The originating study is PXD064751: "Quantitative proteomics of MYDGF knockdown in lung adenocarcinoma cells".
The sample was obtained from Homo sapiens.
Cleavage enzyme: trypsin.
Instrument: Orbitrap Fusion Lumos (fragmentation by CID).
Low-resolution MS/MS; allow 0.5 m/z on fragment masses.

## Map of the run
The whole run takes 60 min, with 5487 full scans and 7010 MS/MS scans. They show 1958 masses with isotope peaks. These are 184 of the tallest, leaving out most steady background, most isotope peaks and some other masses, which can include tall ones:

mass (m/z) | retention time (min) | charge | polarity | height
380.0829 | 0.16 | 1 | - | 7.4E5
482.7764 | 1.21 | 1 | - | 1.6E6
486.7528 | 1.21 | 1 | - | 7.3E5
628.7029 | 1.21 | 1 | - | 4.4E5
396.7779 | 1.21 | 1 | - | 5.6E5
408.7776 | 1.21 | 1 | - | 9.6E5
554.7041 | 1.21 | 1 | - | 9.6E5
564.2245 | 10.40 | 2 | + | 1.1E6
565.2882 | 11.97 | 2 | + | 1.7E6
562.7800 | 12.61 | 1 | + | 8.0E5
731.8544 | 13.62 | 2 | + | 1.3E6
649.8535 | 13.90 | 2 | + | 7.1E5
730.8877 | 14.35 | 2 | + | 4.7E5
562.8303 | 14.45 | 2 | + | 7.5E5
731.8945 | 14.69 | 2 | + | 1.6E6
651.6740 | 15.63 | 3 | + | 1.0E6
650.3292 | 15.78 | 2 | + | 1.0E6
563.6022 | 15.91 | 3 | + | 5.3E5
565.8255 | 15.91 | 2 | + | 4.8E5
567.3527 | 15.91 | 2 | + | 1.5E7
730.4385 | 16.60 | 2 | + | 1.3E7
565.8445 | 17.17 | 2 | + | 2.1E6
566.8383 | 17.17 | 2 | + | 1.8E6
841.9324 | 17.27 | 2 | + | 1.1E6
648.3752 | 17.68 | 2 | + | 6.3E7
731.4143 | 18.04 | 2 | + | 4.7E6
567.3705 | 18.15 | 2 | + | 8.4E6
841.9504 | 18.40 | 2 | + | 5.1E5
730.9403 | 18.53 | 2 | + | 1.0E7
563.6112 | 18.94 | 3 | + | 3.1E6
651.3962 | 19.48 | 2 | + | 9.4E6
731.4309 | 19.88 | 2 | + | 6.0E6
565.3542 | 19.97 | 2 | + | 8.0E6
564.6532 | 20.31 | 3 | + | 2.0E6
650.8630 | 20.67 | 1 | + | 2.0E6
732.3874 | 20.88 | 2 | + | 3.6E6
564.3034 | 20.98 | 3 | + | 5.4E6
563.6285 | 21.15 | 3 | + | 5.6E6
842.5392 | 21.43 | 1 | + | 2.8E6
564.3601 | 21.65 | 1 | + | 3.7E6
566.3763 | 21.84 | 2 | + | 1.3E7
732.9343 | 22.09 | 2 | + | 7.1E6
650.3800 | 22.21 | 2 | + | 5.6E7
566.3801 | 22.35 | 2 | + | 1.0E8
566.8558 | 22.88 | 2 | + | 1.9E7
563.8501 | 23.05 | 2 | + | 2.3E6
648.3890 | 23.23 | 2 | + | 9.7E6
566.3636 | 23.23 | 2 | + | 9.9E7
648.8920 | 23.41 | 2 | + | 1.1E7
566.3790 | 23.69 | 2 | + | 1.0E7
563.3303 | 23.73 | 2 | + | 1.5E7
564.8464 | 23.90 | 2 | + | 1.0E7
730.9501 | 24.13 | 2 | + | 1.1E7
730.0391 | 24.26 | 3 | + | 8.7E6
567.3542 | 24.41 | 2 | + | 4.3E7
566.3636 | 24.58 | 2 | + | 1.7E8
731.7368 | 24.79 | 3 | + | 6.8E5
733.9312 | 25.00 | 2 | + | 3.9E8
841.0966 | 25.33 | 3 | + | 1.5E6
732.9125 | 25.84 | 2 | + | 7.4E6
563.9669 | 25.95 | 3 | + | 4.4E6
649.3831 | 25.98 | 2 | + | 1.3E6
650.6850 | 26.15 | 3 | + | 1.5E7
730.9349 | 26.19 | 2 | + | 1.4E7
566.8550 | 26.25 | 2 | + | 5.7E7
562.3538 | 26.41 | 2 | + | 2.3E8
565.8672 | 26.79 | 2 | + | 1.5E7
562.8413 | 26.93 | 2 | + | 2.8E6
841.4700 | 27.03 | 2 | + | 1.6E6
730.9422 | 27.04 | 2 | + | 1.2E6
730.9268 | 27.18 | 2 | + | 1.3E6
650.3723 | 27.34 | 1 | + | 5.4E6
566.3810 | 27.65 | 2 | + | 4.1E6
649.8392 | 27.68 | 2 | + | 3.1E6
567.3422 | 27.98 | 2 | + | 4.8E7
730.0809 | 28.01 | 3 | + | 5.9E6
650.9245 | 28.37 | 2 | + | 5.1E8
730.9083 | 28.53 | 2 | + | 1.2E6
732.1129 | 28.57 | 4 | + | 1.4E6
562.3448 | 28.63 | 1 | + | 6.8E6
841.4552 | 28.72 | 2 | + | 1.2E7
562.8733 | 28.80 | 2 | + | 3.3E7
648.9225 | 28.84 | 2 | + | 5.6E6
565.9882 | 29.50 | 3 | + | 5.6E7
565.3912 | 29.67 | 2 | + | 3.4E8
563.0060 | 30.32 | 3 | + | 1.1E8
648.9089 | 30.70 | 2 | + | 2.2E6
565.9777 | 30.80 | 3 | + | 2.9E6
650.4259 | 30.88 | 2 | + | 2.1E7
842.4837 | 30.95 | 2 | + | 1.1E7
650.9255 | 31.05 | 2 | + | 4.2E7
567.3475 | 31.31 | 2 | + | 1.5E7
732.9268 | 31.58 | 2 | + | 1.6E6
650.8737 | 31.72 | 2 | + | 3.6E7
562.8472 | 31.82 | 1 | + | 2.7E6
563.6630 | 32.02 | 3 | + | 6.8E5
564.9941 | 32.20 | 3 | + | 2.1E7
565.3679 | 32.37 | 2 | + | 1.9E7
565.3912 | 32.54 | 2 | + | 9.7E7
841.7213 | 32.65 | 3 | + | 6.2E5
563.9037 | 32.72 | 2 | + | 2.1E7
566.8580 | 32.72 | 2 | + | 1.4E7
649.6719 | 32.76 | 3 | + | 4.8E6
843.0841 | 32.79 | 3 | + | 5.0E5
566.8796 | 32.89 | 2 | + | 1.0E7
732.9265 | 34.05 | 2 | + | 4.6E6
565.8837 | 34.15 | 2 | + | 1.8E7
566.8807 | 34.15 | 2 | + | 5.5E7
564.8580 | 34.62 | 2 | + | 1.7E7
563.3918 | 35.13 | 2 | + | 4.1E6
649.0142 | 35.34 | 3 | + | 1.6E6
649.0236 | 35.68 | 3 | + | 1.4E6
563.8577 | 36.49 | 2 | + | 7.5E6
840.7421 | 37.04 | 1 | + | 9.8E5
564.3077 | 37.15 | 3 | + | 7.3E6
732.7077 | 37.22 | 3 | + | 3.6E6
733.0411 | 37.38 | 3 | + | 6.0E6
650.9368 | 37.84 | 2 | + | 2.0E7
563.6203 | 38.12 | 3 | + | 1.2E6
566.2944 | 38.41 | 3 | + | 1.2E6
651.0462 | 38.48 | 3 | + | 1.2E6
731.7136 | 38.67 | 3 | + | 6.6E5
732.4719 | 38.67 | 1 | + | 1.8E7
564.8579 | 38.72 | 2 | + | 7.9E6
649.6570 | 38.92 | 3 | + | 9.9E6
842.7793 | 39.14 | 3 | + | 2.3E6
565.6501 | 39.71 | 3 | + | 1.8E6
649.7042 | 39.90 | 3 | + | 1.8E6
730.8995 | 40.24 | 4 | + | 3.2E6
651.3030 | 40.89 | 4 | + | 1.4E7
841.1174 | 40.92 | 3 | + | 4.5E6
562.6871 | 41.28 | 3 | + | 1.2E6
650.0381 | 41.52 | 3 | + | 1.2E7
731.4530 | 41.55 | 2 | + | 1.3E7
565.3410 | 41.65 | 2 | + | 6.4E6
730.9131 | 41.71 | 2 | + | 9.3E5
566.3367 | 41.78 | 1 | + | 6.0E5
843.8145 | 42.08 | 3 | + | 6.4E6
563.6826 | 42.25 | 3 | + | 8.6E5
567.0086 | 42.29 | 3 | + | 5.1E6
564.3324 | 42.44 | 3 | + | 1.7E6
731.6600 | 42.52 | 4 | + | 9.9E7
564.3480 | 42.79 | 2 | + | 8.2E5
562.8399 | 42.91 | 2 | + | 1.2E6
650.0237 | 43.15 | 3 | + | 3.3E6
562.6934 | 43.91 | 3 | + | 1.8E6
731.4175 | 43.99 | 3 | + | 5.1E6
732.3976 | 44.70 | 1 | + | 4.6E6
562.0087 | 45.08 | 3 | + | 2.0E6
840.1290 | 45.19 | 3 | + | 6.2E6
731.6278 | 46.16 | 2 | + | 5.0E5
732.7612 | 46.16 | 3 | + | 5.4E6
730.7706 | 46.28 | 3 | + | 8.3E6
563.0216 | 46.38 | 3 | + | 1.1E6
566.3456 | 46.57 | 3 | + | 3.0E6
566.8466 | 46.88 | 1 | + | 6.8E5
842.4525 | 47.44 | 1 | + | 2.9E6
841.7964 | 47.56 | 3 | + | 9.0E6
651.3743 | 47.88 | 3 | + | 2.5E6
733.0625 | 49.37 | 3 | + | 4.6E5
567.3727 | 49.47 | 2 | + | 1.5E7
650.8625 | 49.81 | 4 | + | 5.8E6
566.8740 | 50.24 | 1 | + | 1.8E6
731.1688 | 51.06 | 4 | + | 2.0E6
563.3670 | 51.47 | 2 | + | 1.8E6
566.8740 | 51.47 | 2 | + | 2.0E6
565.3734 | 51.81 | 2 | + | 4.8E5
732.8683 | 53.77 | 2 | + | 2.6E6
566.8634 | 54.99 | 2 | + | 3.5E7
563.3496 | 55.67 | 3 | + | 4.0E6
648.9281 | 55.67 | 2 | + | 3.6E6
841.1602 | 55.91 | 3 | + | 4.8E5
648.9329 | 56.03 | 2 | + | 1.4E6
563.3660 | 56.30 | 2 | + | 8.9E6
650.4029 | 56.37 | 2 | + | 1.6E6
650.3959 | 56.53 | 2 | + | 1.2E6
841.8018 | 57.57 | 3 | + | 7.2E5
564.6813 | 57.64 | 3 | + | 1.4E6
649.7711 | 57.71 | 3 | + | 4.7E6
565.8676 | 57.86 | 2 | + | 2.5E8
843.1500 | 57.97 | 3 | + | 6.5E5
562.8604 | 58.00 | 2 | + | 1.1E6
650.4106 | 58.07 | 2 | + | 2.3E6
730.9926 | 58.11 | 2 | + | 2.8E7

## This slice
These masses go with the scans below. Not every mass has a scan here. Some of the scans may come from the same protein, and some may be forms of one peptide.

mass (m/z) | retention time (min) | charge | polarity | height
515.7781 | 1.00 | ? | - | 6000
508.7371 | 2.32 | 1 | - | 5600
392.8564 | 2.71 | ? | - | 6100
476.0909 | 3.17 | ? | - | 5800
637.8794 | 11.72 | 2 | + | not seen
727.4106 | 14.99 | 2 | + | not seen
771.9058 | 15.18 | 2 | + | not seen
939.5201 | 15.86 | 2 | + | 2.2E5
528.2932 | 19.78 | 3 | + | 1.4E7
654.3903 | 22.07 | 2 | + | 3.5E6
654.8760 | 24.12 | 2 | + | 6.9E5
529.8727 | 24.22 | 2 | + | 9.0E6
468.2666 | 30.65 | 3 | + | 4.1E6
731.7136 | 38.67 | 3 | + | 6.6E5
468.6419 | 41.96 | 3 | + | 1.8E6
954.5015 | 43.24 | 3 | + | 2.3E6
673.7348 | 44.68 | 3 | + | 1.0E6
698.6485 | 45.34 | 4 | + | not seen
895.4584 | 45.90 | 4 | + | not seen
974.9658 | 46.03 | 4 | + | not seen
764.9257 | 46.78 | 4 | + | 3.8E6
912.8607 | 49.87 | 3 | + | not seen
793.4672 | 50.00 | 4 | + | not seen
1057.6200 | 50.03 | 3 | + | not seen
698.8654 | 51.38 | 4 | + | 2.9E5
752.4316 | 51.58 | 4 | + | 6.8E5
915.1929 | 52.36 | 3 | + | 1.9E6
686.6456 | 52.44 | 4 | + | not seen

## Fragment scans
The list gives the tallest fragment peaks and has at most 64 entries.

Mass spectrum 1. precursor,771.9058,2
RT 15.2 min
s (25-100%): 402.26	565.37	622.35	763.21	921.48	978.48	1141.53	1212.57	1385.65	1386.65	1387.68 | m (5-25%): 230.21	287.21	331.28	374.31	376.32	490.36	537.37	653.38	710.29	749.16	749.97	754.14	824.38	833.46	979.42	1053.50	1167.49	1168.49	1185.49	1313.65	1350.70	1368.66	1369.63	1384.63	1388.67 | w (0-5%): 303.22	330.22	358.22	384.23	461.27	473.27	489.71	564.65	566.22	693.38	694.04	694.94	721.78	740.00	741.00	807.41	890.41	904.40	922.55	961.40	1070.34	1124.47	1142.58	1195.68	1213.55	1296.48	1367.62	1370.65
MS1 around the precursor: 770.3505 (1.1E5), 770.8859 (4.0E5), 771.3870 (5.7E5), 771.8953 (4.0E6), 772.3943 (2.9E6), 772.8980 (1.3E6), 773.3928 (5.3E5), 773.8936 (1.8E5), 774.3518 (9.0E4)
Fragment annotation: y1 +K(+229.16) = 376.32 | y2 +N = 490.36 | y3 +M(+31.99) = 653.38 | y4 +G = 710.29 | y5 +N = 824.38 | y6 +P = 921.48 | y6^2 = 461.27 | y7 +G = 978.48 | y7^2 = 489.71 | y8 +Y = 1141.53 | y9 +A = 1212.57 | b1 +(+229.16)-T = 331.28 | b2 +A = 402.26 | b3 +Y = 565.37 | b4 +G = 622.35 | b6 +PN = 833.46 | b7 +G = 890.41 | b8 +M(+31.99) = 1053.50 | b9 +N = 1167.49 | y1-H2O = 358.22 | y2-NH3 = 473.27 | y4-NH3 = 693.38 | y5-NH3 = 807.41 | y6-NH3 = 904.40 | y7-NH3 = 961.40 | y8-NH3 = 1124.47 | b2-H2O = 384.23 | a1 = 303.22 | a2 = 374.31 | a3 = 537.37 | prec-H2O^2 = 763.21 | b3 iso1 = 566.22 | y6 iso1 = 922.55 | y7 iso1 = 979.42 | y8 iso1 = 1142.58 | b9 iso1 = 1168.49 | y9 iso1 = 1213.55
First choice: (+229.16)-TAYGPNGM(+31.99)NK(+229.16)
Probability: 90%
Alternatives: none

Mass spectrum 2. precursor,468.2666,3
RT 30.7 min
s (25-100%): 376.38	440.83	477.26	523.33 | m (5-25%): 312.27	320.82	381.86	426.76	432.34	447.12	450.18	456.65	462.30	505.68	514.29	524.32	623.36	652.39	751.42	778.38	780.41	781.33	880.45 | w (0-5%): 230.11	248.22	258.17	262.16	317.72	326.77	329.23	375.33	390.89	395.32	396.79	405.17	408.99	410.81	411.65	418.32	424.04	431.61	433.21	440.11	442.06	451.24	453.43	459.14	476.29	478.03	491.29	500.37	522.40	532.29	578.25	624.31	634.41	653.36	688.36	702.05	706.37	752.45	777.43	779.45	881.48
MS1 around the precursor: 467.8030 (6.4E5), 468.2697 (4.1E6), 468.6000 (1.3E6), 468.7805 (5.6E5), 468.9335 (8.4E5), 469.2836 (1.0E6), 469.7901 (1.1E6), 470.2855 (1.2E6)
Fragment annotation: y2 +FK(+229.16) = 523.33 | y2^2 = 262.16 | y3 +E = 652.39 | y4 +Q = 780.41 | y4^2 = 390.89 | b2 +(+229.16)-VF = 476.29 | b3 +M(+15.99) = 623.36 | b4 +Q = 751.42 | b5 +E = 880.45 | b5^2 = 440.83 | b6^2 +F = 514.29 | y1 or b4^2 = 376.38 | prec-H2O^3 = 462.30 | y2 iso1 = 524.32 | b3 iso1 = 624.31 | y3 iso1 = 653.36 | b4 iso1 = 752.45 | b5 iso1 = 881.48
First choice: (+229.16)-VFM(+15.99)QEFK(+229.16)
Probability: 90%
Alternatives: none

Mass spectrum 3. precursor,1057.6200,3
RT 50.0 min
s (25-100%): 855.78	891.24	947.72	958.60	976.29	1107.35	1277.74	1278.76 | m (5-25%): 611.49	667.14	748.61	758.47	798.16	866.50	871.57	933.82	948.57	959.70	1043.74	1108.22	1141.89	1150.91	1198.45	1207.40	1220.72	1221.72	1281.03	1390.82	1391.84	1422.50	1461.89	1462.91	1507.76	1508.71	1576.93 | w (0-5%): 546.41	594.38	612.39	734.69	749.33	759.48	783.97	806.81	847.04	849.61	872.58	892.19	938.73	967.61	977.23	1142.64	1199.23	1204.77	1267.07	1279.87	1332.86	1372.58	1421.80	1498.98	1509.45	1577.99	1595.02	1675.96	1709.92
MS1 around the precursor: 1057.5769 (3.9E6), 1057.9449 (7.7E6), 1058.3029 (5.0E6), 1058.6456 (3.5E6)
Fragment annotation: y5 = 611.49 | y6 +F = 758.47 | y7 +L = 871.57 | y8 +S = 958.60 | y10 +YV = 1220.72 | y11 +G = 1277.74 | y12 +L = 1390.82 | y13 +A = 1461.89 | y14 +D = 1576.93 | y15 +V = 1675.96 | y25^2 = 1421.80 | b6 = 866.50 | b8^2 +PQ = 546.41 | b9 +L = 1204.77 | b10 +Q = 1332.86 | b10^2 = 667.14 | b11^2 +Y = 748.61 | b12 +V = 1595.02 | b12^2 = 798.16 | b13 +D = 1709.92 | b13^2 = 855.78 | b14^2 +A = 891.24 | b15^2 +L = 947.72 | b16^2 +G = 976.29 | b18^2 +YV = 1107.35 | b19^2 +S = 1150.91 | b20^2 +L = 1207.40 | b21^2 +F = 1281.03 | b25^2 = 1498.98 | y5-NH3 = 594.38 | b19-H2O^2 = 1141.89 | b20-H2O^2 = 1198.45 | y5 iso1 = 612.39 | y6 iso1 = 759.48 | y7 iso1 = 872.58 | y8 iso1 = 959.70 | y10 iso1 = 1221.72 | y11 iso1 = 1278.76 | y12 iso1 = 1391.84 | y13 iso1 = 1462.91 | y14 iso1 = 1577.99
First choice: (+229.16)-VVGRPQPQLQYVDALGYVSLFPLLLR
Probability: 99%
Alternatives: none

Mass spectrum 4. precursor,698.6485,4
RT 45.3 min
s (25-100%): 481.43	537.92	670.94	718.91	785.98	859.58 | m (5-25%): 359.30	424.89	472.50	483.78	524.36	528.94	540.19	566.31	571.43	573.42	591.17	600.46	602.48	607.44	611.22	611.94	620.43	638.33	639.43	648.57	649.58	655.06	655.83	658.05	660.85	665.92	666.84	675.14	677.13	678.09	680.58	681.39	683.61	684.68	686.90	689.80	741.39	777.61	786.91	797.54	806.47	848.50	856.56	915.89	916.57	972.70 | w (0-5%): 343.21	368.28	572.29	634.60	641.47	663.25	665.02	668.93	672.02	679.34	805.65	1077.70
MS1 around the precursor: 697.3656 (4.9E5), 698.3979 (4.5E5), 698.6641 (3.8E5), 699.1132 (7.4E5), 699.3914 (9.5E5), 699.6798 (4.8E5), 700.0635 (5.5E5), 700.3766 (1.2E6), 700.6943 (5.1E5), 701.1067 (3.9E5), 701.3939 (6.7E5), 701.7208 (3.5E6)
Fragment annotation: y14^2 = 785.98 | y15^2 +F = 859.58 | y16^2 +L = 915.89 | y16^3 = 611.22 | y17^2 +L = 972.70 | y19^2 +PL = 1077.70 | y19^3 = 718.91 | b1 +(+229.16)-L = 343.21 | b4 +PPT = 638.33 | b6 +PL = 848.50 | b6^2 = 424.89 | b7^2 +L = 481.43 | b8^2 +L = 537.92 | b4-H2O = 620.43 | b4 iso1 = 639.43
First choice: (+229.16)-LPPTPLLLFPEEEATNGREGLLR
Probability: 90%
Alternatives: none

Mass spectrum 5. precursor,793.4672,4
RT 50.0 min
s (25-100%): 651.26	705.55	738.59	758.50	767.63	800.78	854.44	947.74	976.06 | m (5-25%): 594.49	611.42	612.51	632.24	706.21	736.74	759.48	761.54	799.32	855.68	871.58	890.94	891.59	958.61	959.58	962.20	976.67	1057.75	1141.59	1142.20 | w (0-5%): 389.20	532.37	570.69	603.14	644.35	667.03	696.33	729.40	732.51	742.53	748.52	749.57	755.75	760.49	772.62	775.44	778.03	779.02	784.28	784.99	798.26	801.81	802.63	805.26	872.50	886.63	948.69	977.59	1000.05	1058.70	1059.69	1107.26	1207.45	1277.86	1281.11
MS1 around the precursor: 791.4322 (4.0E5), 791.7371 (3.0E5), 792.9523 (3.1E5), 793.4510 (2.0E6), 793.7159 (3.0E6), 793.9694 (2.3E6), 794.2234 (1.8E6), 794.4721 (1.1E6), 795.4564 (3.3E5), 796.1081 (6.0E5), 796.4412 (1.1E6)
The same neutral mass as scan 3, at another charge and at about the same time. The peaks in common include that scan's b15^2, b16^2, b18^2, y5, y6, y7, y8 and y11.
Fragment annotation: y5 = 611.42 | y6 +F = 758.50 | y7 +L = 871.58 | y8 +S = 958.61 | y11 +GYV = 1277.86 | b5 = 738.59 | b10^2 = 667.03 | b11^2 +Y = 748.52 | b14^2 +VDA = 890.94 | b15^2 +L = 947.74 | b16^2 +G = 976.06 | b18^2 +YV = 1107.26 | b19-H2O^2 = 1141.59 | y9 or b17^2 = 1057.75 | y5 iso1 = 612.51 | y6 iso1 = 759.48 | y7 iso1 = 872.50 | y8 iso1 = 959.58
First choice: (+229.16)-VVGRPQPQLQYVDALGYVSLFPLLLR
Probability: 99%
Alternatives: none

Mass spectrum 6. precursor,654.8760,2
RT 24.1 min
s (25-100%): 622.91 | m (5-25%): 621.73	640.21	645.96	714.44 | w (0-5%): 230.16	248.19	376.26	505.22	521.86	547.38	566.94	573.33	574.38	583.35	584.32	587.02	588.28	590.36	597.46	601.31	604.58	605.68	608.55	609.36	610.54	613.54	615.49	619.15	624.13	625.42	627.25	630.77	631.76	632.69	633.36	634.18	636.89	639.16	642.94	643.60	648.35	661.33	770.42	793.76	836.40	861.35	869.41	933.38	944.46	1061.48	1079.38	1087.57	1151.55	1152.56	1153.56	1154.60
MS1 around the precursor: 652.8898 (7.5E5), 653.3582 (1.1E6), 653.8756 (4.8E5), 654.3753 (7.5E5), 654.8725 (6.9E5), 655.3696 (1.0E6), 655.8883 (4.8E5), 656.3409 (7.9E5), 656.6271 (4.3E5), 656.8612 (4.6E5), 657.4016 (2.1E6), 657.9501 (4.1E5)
Fragment annotation: y1 +K(+229.16) = 376.26 | b4 = 648.35 | prec-H2O^2 = 645.96
First choice: (+229.16)-AM(+15.99)AEWVK(+229.16)
Probability: 90%
Alternatives: none

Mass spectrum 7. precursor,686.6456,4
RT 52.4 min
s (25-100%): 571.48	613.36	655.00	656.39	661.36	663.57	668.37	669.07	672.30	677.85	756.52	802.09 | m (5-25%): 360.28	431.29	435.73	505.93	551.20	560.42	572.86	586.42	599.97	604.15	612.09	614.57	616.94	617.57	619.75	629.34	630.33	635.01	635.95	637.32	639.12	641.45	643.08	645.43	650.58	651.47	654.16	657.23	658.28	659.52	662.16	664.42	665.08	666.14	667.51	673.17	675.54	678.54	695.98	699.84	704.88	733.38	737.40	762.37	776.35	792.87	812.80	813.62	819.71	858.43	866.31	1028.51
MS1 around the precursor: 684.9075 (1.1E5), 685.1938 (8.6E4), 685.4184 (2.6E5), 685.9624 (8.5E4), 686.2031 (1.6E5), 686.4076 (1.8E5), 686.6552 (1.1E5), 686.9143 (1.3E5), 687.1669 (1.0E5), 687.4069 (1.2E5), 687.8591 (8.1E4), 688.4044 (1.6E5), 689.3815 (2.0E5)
Fragment annotation: y6 = 762.37 | y10^2 = 737.40 | y11^2 +E = 802.09 | y12^2 +I = 858.43 | b3 +(+229.16)-NLE = 586.42 | b7 = 1028.51 | b8^2 +I = 571.48 | b9^2 +E = 635.95 | b11^2 +QL = 756.52 | y5-H2O = 629.34
First choice: (+229.16)-NLELLSEIEQLIK(+229.16)DTEELR
Probability: 99%
Alternatives: none

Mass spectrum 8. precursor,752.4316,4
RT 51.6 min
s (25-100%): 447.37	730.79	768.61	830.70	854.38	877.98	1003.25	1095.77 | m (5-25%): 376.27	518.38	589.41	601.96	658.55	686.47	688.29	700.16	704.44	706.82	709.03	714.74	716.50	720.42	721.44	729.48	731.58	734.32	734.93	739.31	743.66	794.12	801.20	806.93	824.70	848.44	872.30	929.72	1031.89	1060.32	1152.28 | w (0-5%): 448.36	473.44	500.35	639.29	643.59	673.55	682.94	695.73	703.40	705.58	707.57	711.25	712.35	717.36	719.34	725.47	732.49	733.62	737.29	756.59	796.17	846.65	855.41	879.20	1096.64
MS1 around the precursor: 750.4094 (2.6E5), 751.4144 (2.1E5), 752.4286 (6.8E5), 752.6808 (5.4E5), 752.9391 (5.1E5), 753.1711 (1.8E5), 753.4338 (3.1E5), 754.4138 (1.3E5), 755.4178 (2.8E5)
Fragment annotation: y1 +K(+229.16) = 376.27 | y2 +A = 447.37 | y3 +A = 518.38 | y4 +A = 589.41 | y5 +D = 704.44 | y14^2 = 796.17 | y15^2 +T = 846.65 | b12^2 = 709.03 | b14^2 +IG = 794.12 | b16^2 +DR = 929.72 | b17^2 +F = 1003.25 | b20^2 +GGA = 1095.77 | b21^2 +L = 1152.28 | y3-H2O = 500.35 | y5-H2O = 686.47 | y19^2 or b18^2 = 1031.89 | y2 iso1 = 448.36 | y5 iso1 = 705.58
First choice: (+229.16)-DLVSSLTSGLLTIGDRFGGALDAAAK(+229.16)
Probability: 99%
Alternatives: none

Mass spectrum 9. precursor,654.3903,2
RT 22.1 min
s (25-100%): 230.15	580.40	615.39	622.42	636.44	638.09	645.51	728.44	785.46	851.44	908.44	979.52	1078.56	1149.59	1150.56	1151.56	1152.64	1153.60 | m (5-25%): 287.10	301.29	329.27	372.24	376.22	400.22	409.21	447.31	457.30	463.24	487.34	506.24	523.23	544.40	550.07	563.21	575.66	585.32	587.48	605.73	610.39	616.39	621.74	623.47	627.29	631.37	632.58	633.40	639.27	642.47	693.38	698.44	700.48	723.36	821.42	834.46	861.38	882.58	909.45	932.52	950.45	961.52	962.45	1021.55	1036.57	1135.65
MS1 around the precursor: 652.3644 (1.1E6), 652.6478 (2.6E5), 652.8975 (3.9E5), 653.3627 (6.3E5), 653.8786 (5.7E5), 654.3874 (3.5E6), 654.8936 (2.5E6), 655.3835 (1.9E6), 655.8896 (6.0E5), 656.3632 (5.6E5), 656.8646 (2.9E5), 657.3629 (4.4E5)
Fragment annotation: y3 +GPR = 329.27 | y5 +PP = 523.23 | y6 +G = 580.40 | y7 +I = 693.38 | y9 +GA = 821.42 | y10 +S = 908.44 | y11 +I = 1021.55 | b1 +(+229.16)-G = 287.10 | b2 +I = 400.22 | b3 +S = 487.34 | b4 +G = 544.40 | b5 +A = 615.39 | b6 +I = 728.44 | b7 +G = 785.46 | b8 +P = 882.58 | b9 +P = 979.52 | b10 +G = 1036.57 | y4-NH3 = 409.21 | y5-NH3 = 506.24 | b9-H2O = 961.52 | a2 = 372.24 | a6 = 700.48 | prec-H2O^2 = 645.51 | b5 iso1 = 616.39 | y10 iso1 = 909.45
First choice: (+229.16)-GISGAIGPPGPR
Probability: 99%
Alternatives: none

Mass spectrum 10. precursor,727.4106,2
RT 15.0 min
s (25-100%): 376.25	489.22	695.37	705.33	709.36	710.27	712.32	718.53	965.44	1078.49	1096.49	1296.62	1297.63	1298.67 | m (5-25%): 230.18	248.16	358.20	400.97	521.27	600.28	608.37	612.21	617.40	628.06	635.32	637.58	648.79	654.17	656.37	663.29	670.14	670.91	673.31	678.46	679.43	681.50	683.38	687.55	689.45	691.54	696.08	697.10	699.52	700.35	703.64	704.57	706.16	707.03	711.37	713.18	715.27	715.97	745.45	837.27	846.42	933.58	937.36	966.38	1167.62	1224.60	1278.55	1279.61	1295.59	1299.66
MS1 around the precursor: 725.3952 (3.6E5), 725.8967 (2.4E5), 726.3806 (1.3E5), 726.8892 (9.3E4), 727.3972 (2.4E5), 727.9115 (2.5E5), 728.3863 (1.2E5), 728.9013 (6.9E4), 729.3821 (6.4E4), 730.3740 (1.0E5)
Fragment annotation: y1 +K(+229.16) = 376.25 | y2 +I = 489.22 | y3 +Q = 617.40 | y4 +Q = 745.45 | y5 +T = 846.42 | y6 +S = 933.58 | y7 +M(+31.99) = 1096.49 | y8 +A = 1167.62 | b3 +(+229.16)-GAM(+31.99) = 521.27 | b4 +S = 608.37 | b5 +T = 709.36 | b6 +Q = 837.27 | b7 +Q = 965.44 | b8 +I = 1078.49 | y3-NH3 = 600.28 | prec-H2O^2 = 718.53 | b5 iso1 = 710.27 | b7 iso1 = 966.38
First choice: (+229.16)-GAM(+31.99)STQQIK(+229.16)
Probability: 90%
Alternatives: none

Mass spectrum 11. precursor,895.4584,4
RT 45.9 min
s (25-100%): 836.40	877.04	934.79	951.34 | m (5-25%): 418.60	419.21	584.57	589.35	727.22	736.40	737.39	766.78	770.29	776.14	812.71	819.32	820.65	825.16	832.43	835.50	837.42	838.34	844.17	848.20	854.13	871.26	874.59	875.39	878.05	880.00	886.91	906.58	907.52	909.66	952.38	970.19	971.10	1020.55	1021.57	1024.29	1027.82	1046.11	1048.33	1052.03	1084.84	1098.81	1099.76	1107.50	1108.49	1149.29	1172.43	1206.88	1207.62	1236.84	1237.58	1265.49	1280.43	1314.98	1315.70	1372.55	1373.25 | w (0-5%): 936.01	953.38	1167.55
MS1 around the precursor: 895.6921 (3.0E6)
Fragment annotation: y7 = 836.40 | y8 +D = 951.34 | y10 +GV = 1107.50 | y15^2 = 970.19 | y18^2 +END = 1149.29 | y19^2 +D = 1206.88 | b3 +(+229.16)-FLV = 589.35 | b4 +F = 736.40 | b5 +V = 835.50 | b6 +A = 906.58 | b7 +N = 1020.55 | b8 +F = 1167.55 | b8^2 = 584.57 | b14^2 = 1048.33 | b15^2 +T = 1098.81 | b16^2 +F = 1172.43 | b17^2 +E = 1236.84 | b19^2 +GV = 1314.98 | y7-NH3 = 819.32 | y22^2 or b20^2 = 1372.55 | b4 iso1 = 737.39 | y7 iso1 = 837.42 | y8 iso1 = 952.38 | y10 iso1 = 1108.49
First choice: (+229.16)-FLVFVANFDENDPK(+229.16)TFEGVDPQTTSM(+15.99)R
Probability: 99%
Alternatives: none

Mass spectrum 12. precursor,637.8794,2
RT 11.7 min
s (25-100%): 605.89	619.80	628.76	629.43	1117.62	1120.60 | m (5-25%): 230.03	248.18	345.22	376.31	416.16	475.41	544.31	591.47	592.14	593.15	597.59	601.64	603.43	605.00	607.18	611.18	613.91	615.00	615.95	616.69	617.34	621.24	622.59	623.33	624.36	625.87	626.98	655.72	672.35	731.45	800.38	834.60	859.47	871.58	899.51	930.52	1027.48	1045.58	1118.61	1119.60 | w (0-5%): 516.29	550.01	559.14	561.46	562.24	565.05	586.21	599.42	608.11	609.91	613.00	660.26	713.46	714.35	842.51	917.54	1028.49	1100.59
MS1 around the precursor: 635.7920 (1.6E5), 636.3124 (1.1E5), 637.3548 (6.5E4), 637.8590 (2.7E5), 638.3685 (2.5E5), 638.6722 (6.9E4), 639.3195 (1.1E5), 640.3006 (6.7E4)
Fragment annotation: y1 +K(+229.16) = 376.31 | y2 +V = 475.41 | y3 +Q = 603.43 | y4 +Q = 731.45 | y5 +Q = 859.47 | y6 +A = 930.52 | b1 +(+229.16)-D = 345.22 | b2 +A = 416.16 | b3 +Q = 544.31 | b4 +Q = 672.35 | b5 +Q = 800.38 | b6 +V = 899.51 | y4-H2O = 713.46 | y5-NH3 = 842.51 | a3 = 516.29 | a6 = 871.58 | prec-H2O^2 = 628.76
First choice: (+229.16)-DAQQQVK(+229.16)
Probability: 90%
Alternatives: none

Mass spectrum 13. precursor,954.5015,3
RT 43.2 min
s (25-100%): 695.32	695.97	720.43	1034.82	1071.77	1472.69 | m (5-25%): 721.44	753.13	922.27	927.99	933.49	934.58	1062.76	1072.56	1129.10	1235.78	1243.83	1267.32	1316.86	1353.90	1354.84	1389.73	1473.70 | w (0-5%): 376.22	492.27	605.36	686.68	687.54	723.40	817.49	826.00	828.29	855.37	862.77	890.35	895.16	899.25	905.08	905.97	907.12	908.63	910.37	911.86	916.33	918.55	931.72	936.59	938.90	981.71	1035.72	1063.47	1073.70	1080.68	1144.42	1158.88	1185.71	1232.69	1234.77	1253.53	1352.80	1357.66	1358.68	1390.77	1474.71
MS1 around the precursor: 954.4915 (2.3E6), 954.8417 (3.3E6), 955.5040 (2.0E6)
Fragment annotation: y1 +K(+229.16) = 376.22 | y4 +EFA = 723.40 | y10 = 1389.73 | y10^2 = 695.32 | y16^2 = 1071.77 | y17^2 +D = 1129.10 | y18^2 +I = 1185.71 | y19^2 +Y = 1267.32 | b2 +(+229.16)-VY = 492.27 | b3 +I = 605.36 | b4 +D = 720.43 | b9 = 1357.66 | b10 +D = 1472.69 | b19^2 = 1243.83 | b14-H2O^2 = 933.49 | y11^2 or y17^3 = 753.13 | b4 iso1 = 721.44 | b9 iso1 = 1358.68 | y10 iso1 = 1390.77 | b10 iso1 = 1473.70
First choice: (+229.16)-VYIDPFTYEDPNEAVREFAK(+229.16)
Probability: 99%
Alternatives: none

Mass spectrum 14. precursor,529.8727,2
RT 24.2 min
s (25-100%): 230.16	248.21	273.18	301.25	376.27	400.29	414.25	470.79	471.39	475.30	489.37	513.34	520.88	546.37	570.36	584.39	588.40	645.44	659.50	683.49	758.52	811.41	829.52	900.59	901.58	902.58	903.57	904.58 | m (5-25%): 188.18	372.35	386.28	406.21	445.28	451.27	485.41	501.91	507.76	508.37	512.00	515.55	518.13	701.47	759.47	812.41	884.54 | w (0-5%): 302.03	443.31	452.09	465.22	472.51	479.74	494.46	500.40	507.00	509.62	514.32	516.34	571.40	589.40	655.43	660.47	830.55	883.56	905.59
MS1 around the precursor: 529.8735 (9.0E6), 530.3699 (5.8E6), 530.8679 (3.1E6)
Fragment annotation: -
First choice: not identified

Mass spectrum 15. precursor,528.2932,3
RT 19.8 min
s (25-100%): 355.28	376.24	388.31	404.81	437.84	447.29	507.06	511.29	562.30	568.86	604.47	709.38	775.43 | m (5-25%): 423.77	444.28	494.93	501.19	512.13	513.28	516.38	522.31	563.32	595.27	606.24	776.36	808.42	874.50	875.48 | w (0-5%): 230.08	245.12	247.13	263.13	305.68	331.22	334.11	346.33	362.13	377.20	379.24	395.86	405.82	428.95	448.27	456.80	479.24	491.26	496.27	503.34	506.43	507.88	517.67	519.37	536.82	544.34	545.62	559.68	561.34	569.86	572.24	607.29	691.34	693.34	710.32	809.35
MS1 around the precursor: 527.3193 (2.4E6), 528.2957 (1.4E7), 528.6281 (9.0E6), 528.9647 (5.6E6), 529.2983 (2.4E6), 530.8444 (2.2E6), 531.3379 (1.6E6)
Fragment annotation: y1 +K(+229.16) = 376.24 | y2 +A = 447.29 | y3 +D = 562.30 | y4 +M(+15.99) = 709.38 | y4^2 = 355.28 | y5 +V = 808.42 | y5^2 = 404.81 | b1 +(+229.16)-T = 331.22 | b2 +I = 444.28 | b5 +SPM(+15.99) = 775.43 | b5^2 = 388.31 | b6 +V = 874.50 | b6^2 = 437.84 | b7^2 +M(+15.99) = 511.29 | b8^2 +D = 568.86 | b9^2 +A = 604.47 | y3-H2O = 544.34 | y4-H2O = 691.34 | b3-H2O = 513.28 | a3 = 503.34 | y1 iso1 = 377.20 | y2 iso1 = 448.27 | y3 iso1 = 563.32 | y4 iso1 = 710.32 | b5 iso1 = 776.36 | y5 iso1 = 809.35 | b6 iso1 = 875.48
First choice: (+229.16)-TISPM(+15.99)VM(+15.99)DAK(+229.16)
Probability: 99%
Alternatives: none

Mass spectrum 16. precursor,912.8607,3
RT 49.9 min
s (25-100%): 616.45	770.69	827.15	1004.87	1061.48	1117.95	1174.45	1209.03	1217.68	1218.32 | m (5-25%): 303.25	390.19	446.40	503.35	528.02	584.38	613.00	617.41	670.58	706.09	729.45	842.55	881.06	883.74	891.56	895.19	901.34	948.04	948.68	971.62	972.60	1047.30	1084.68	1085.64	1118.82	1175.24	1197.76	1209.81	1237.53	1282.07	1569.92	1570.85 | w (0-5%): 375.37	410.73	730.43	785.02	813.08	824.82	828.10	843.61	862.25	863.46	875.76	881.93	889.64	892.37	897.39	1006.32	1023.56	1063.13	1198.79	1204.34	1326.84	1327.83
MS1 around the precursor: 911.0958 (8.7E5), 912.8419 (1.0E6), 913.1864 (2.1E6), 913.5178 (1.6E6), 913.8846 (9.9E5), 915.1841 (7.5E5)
Fragment annotation: y4 = 390.19 | y5 +L = 503.35 | y6 +I = 616.45 | y7 +L = 729.45 | y8 +L = 842.55 | y9 +E = 971.62 | y10 +I = 1084.68 | y11 +I = 1197.76 | y12 +E = 1326.84 | y15 +GDA = 1569.92 | b5^2 = 375.37 | b6^2 +A = 410.73 | b7 +A = 891.56 | b7^2 = 446.40 | b8^2 +Y = 528.02 | b9^2 +L = 584.38 | b10^2 +G = 613.00 | b11^2 +D = 670.58 | b12^2 +A = 706.09 | b14^2 +EI = 827.15 | b15^2 +I = 883.74 | b16^2 +E = 948.04 | b17^2 +L = 1004.87 | b18^2 +L = 1061.48 | b19^2 +I = 1117.95 | b20^2 +L = 1174.45 | b21^2 +S = 1217.68 | b23^2 +GA = 1282.07 | b21-H2O^2 = 1209.03 | y3 or a1 = 303.25 | b13^2 or y22^3 = 770.69 | y6 iso1 = 617.41 | y7 iso1 = 730.43 | y8 iso1 = 843.61 | y9 iso1 = 972.60 | y10 iso1 = 1085.64 | y11 iso1 = 1198.79 | y12 iso1 = 1327.83 | y15 iso1 = 1570.85
First choice: (+229.16)-TPLHAAAYLGDAEIIELLILSGAR
Probability: 99%
Alternatives: none

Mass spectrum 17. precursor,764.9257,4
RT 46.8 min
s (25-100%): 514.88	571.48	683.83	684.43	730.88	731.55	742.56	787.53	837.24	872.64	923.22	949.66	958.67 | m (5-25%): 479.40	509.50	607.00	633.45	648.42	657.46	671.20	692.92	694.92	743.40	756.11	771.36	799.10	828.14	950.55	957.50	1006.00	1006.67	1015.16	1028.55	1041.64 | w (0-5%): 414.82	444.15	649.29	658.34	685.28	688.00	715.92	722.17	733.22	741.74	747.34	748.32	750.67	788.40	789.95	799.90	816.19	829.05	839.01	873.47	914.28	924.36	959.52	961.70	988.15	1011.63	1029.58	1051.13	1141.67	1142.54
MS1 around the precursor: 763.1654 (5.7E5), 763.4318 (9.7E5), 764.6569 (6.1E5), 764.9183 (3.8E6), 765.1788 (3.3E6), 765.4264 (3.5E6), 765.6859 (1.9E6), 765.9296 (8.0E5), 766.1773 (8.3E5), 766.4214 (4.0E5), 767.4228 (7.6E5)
Fragment annotation: y6^2 = 509.50 | y9^2 +PQW(+31.99) = 730.88 | y10^2 +I = 787.53 | y11^2 +V = 837.24 | y12^2 +A = 872.64 | y13^2 +T = 923.22 | y14^2 +A = 958.67 | y15^2 +L = 1015.16 | b5 = 771.36 | b7 +GE = 957.50 | b7^2 = 479.40 | b8 +A = 1028.55 | b8^2 = 514.88 | b9 +L = 1141.67 | b9^2 = 571.48 | b10^2 +A = 607.00 | b11^2 +T = 657.46 | b12^2 +A = 692.92 | b13^2 +V = 742.56 | b14^2 +I = 799.10 | y14-H2O^2 = 949.66 | y15-H2O^2 = 1006.00 | b11-H2O^2 = 648.42 | b12-H2O^2 = 683.83 | b8 iso1 = 1029.58 | b9 iso1 = 1142.54
First choice: (+229.16)-EIADLGEALATAVIPQW(+31.99)QK(+229.16)DELR
Probability: 80%
Alternatives: none

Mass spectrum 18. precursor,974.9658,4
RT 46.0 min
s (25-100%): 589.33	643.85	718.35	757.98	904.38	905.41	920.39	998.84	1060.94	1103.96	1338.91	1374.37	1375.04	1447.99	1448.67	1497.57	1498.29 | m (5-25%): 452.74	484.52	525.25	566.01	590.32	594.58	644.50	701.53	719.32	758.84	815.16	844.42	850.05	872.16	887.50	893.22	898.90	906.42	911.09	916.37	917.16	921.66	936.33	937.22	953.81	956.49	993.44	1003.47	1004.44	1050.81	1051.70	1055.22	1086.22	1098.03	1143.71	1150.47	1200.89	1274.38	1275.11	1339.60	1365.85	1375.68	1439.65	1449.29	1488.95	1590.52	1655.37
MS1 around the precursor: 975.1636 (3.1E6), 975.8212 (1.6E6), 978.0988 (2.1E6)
Fragment annotation: y5 = 589.33 | y6 +E = 718.35 | y7 +W = 904.38 | y7^2 = 452.74 | y8 +V = 1003.47 | y9 +F = 1150.47 | b7^2 = 484.52 | b8^2 +Y = 566.01 | b9^2 +G = 594.58 | b10^2 +V = 643.85 | b11^2 +D = 701.53 | b12^2 +I = 757.98 | b13^2 +N = 815.16 | b14^2 +N = 872.16 | b15^2 +E = 936.33 | b17^2 +DI = 1050.81 | b18^2 +A = 1086.22 | b19^2 +D = 1143.71 | b20^2 +N = 1200.89 | b21^2 +F = 1274.38 | b22^2 +E = 1338.91 | b23^2 +A = 1374.37 | b24^2 +F = 1447.99 | b26^2 +VW = 1590.52 | y7-NH3 = 887.50 | y12 or b25^2 = 1497.57 | y5 iso1 = 590.32 | y6 iso1 = 719.32 | y7 iso1 = 905.41 | y8 iso1 = 1004.44
First choice: (+229.16)-HAQGGTWYGVDINNEDIADNFEAFVWEPAM(+15.99)VR
Probability: 99%
Alternatives: none

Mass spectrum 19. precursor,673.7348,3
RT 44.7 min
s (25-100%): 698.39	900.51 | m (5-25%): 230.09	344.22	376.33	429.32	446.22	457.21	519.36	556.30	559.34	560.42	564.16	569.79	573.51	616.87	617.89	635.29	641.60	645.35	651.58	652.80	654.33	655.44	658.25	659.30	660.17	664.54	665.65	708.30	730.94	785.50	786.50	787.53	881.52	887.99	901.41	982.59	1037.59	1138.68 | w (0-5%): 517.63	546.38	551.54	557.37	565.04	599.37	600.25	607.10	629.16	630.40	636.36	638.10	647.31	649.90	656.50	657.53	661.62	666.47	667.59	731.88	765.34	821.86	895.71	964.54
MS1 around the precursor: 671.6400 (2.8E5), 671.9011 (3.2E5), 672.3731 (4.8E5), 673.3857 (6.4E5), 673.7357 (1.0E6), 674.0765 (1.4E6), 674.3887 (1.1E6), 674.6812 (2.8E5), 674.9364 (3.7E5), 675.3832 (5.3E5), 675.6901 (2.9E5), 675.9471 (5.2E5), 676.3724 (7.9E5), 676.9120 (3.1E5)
Fragment annotation: y4 = 446.22 | y5 +I = 559.34 | y7 +LI = 785.50 | y8 +D = 900.51 | y9 +H = 1037.59 | y9^2 = 519.36 | y10 +T = 1138.68 | y10^2 = 569.79 | b1 +(+229.16)-N = 344.22 | b2 +L = 457.21 | b3 +V = 556.30 | b6 +DPI = 881.52 | b7 +T = 982.59 | b11^2 = 730.94 | b12^2 +I = 787.53 | y6-NH3 = 655.44 | b7-H2O = 964.54 | b4-NH3 or y6-H2O = 654.33 | b3 iso1 = 557.37 | y6-NH3 iso1 = 656.50 | y7 iso1 = 786.50 | y8 iso1 = 901.41
First choice: (+229.16)-NLVDPITHDLIISLAR
Probability: 99%
Alternatives: none

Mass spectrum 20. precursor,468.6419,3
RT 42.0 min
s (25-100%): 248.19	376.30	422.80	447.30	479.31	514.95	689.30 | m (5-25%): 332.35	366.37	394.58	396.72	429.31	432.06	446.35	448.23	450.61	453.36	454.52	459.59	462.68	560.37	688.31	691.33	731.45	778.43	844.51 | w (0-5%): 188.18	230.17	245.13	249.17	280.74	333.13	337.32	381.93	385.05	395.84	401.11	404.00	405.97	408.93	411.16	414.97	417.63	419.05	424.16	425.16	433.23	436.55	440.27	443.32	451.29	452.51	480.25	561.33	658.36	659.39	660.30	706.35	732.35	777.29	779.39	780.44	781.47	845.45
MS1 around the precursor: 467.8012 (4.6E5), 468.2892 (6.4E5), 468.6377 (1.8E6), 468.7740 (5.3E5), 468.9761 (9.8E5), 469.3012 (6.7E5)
Fragment annotation: y1 +K(+229.16) = 376.30 | y2 +A = 447.30 | y3 +L = 560.37 | y4^2 +L = 337.32 | b4 = 660.30 | b5 +A = 731.45 | b5^2 = 366.37 | b6 +L = 844.51 | b6^2 = 422.80 | b8^2 +LA = 514.95 | b7^2 or y7^2 = 479.31 | y3 iso1 = 561.33 | b5 iso1 = 732.35 | b6 iso1 = 845.45
First choice: (+229.16)-M(+15.99)AVLALLAK(+229.16)
Probability: 99%
Alternatives: none

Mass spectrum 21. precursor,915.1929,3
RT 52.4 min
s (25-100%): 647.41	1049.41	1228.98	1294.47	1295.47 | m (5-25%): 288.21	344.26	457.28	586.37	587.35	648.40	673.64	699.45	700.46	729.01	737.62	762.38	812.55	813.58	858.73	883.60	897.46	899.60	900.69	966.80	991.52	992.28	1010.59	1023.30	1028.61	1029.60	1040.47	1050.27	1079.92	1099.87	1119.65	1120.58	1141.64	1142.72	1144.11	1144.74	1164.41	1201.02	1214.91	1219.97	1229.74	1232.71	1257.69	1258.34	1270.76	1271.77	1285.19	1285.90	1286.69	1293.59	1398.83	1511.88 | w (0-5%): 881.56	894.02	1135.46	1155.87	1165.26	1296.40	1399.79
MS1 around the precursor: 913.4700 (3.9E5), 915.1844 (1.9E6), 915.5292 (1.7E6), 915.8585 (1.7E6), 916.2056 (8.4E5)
Same neutral mass as scan 7, in a different charge state and at about the same time. Recurring here: scan 7's b3, b7, y6, y10^2 and y12^2.
Fragment annotation: y2 +LR = 288.21 | y5 +TEE = 647.41 | y6 +D = 762.38 | y7 +K(+229.16) = 1119.65 | y8 +I = 1232.71 | y9^2 +L = 673.64 | y10^2 +Q = 737.62 | y12^2 +IE = 858.73 | y14^2 +SE = 966.80 | y15^2 +L = 1023.30 | y16^2 +L = 1079.92 | y17^2 +E = 1144.11 | y18^2 +L = 1201.02 | b1 +(+229.16)-N = 344.26 | b2 +L = 457.28 | b3 +E = 586.37 | b4 +L = 699.45 | b5 +L = 812.55 | b6 +S = 899.60 | b7 +E = 1028.61 | b8 +I = 1141.64 | b9 +E = 1270.76 | b10 +Q = 1398.83 | b11 +L = 1511.88 | b13^2 +IK(+229.16) = 991.52 | b14^2 +D = 1049.41 | b15^2 +T = 1099.87 | b16^2 +E = 1164.41 | b17^2 +E = 1228.98 | b18^2 +L = 1285.19 | b6-H2O = 881.56 | b7-H2O = 1010.59 | b3 iso1 = 587.35 | y5 iso1 = 648.40 | b4 iso1 = 700.46 | b5 iso1 = 813.58 | b7 iso1 = 1029.60 | y7 iso1 = 1120.58 | b8 iso1 = 1142.72 | b9 iso1 = 1271.77 | b10 iso1 = 1399.79
First choice: (+229.16)-NLELLSEIEQLIK(+229.16)DTEELR
Probability: 99%
Alternatives: none

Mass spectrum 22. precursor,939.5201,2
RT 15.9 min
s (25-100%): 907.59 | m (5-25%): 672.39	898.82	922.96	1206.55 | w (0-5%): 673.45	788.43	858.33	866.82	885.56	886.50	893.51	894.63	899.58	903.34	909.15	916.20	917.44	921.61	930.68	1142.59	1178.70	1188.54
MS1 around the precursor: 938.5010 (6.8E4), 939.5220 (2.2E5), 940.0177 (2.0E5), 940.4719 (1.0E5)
Fragment annotation: y4 = 672.39 | y6 +TL = 886.50 | b9 = 1206.55 | prec-H2O^2 = 930.68 | y4 iso1 = 673.45
First choice: (+229.16)-TNQNTGM(+15.99)TLPAQK(+229.16)
Probability: 90%
Alternatives: none

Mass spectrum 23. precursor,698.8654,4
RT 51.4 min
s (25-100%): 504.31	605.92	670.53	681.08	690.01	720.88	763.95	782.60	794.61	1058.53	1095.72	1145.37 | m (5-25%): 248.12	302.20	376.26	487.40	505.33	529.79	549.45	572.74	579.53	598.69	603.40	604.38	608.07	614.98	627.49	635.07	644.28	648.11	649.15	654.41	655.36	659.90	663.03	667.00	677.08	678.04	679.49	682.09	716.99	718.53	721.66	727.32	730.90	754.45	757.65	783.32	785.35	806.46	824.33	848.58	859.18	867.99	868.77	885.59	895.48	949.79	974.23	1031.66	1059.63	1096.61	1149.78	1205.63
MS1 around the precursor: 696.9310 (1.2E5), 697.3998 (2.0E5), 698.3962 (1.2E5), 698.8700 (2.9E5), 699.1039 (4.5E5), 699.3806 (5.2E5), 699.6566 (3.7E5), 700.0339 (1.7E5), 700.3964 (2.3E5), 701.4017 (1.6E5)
Fragment annotation: y1 +K(+229.16) = 376.26 | y2 +Q = 504.31 | y3 +V = 603.40 | y3^2 = 302.20 | y7^2 = 549.45 | y8^2 +L = 605.92 | y9^2 +E = 670.53 | y10^2 +T = 720.88 | y11^2 +F = 794.61 | y12^2 +F = 867.99 | y13^2 +Y = 949.79 | b7 = 824.33 | b8 +A = 895.48 | b9 +Y = 1058.53 | b9^2 = 529.79 | b10 +F = 1205.63 | b11^2 +F = 677.08 | b12^2 +T = 727.32 | b14^2 +EL = 848.58 | b16^2 +NH = 974.23 | b17^2 +D = 1031.66 | b18^2 +Q = 1095.72 | b18^3 = 730.90 | b19^2 +V = 1145.37 | b19^3 = 763.95 | y2-NH3 = 487.40 | b7-H2O = 806.46 | b12-H2O^2 = 718.53 | y2 iso1 = 505.33 | y3 iso1 = 604.38 | b9 iso1 = 1059.63
First choice: (+42.01)-M(+15.99)IASHLLAYFFTELNHDQVQK(+229.16)
Probability: 99%
Alternatives: none

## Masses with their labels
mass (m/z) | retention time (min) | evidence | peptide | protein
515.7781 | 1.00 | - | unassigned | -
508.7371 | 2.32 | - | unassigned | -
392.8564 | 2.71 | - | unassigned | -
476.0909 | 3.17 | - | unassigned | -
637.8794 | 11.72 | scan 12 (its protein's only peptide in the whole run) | (+229.16)-DAQQQVK(+229.16) | KIFC1 (rests on one peptide)
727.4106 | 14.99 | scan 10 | (+229.16)-GAM(+31.99)STQQIK(+229.16) | AARS1
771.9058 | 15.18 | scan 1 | (+229.16)-TAYGPNGM(+31.99)NK(+229.16) | CCT8
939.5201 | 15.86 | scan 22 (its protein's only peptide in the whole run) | (+229.16)-TNQNTGM(+15.99)TLPAQK(+229.16) | RIGI (rests on one peptide)
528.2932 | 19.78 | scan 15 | (+229.16)-TISPM(+15.99)VM(+15.99)DAK(+229.16) | VCL
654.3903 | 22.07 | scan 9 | (+229.16)-GISGAIGPPGPR | COL12A1
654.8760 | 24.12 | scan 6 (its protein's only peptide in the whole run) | (+229.16)-AM(+15.99)AEWVK(+229.16) | SDE2 (rests on one peptide)
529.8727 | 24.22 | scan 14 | unassigned | -
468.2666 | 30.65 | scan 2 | (+229.16)-VFM(+15.99)QEFK(+229.16) | ARPC2
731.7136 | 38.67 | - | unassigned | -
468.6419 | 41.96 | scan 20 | (+229.16)-M(+15.99)AVLALLAK(+229.16) | PRKDC
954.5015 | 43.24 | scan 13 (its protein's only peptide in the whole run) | (+229.16)-VYIDPFTYEDPNEAVREFAK(+229.16) | EPHB4 (or a close relative) (rests on one peptide)
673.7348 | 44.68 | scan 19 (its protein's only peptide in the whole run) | (+229.16)-NLVDPITHDLIISLAR | LRRC75A (rests on one peptide)
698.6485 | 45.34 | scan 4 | (+229.16)-LPPTPLLLFPEEEATNGREGLLR | AUP1
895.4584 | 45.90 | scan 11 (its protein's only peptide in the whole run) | (+229.16)-FLVFVANFDENDPK(+229.16)TFEGVDPQTTSM(+15.99)R | GDI1 (rests on one peptide)
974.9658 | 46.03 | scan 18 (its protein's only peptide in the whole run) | (+229.16)-HAQGGTWYGVDINNEDIADNFEAFVWEPAM(+15.99)VR | CCT7 (rests on one peptide)
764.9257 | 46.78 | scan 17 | (+229.16)-EIADLGEALATAVIPQW(+31.99)QK(+229.16)DELR (uncertain) | AARS1, if the peptide is right
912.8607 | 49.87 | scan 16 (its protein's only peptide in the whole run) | (+229.16)-TPLHAAAYLGDAEIIELLILSGAR | ANKRD28 (rests on one peptide)
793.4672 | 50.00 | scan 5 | (+229.16)-VVGRPQPQLQYVDALGYVSLFPLLLR | MOGS
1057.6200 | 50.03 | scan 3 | (+229.16)-VVGRPQPQLQYVDALGYVSLFPLLLR | MOGS
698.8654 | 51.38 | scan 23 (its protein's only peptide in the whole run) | (+42.01)-M(+15.99)IASHLLAYFFTELNHDQVQK(+229.16) | HK2 (rests on one peptide)
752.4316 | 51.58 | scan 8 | (+229.16)-DLVSSLTSGLLTIGDRFGGALDAAAK(+229.16) | ACLY
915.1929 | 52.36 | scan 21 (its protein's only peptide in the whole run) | (+229.16)-NLELLSEIEQLIK(+229.16)DTEELR | CDC42BPA (rests on one peptide)
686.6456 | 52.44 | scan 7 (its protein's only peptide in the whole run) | (+229.16)-NLELLSEIEQLIK(+229.16)DTEELR | CDC42BPA (rests on one peptide)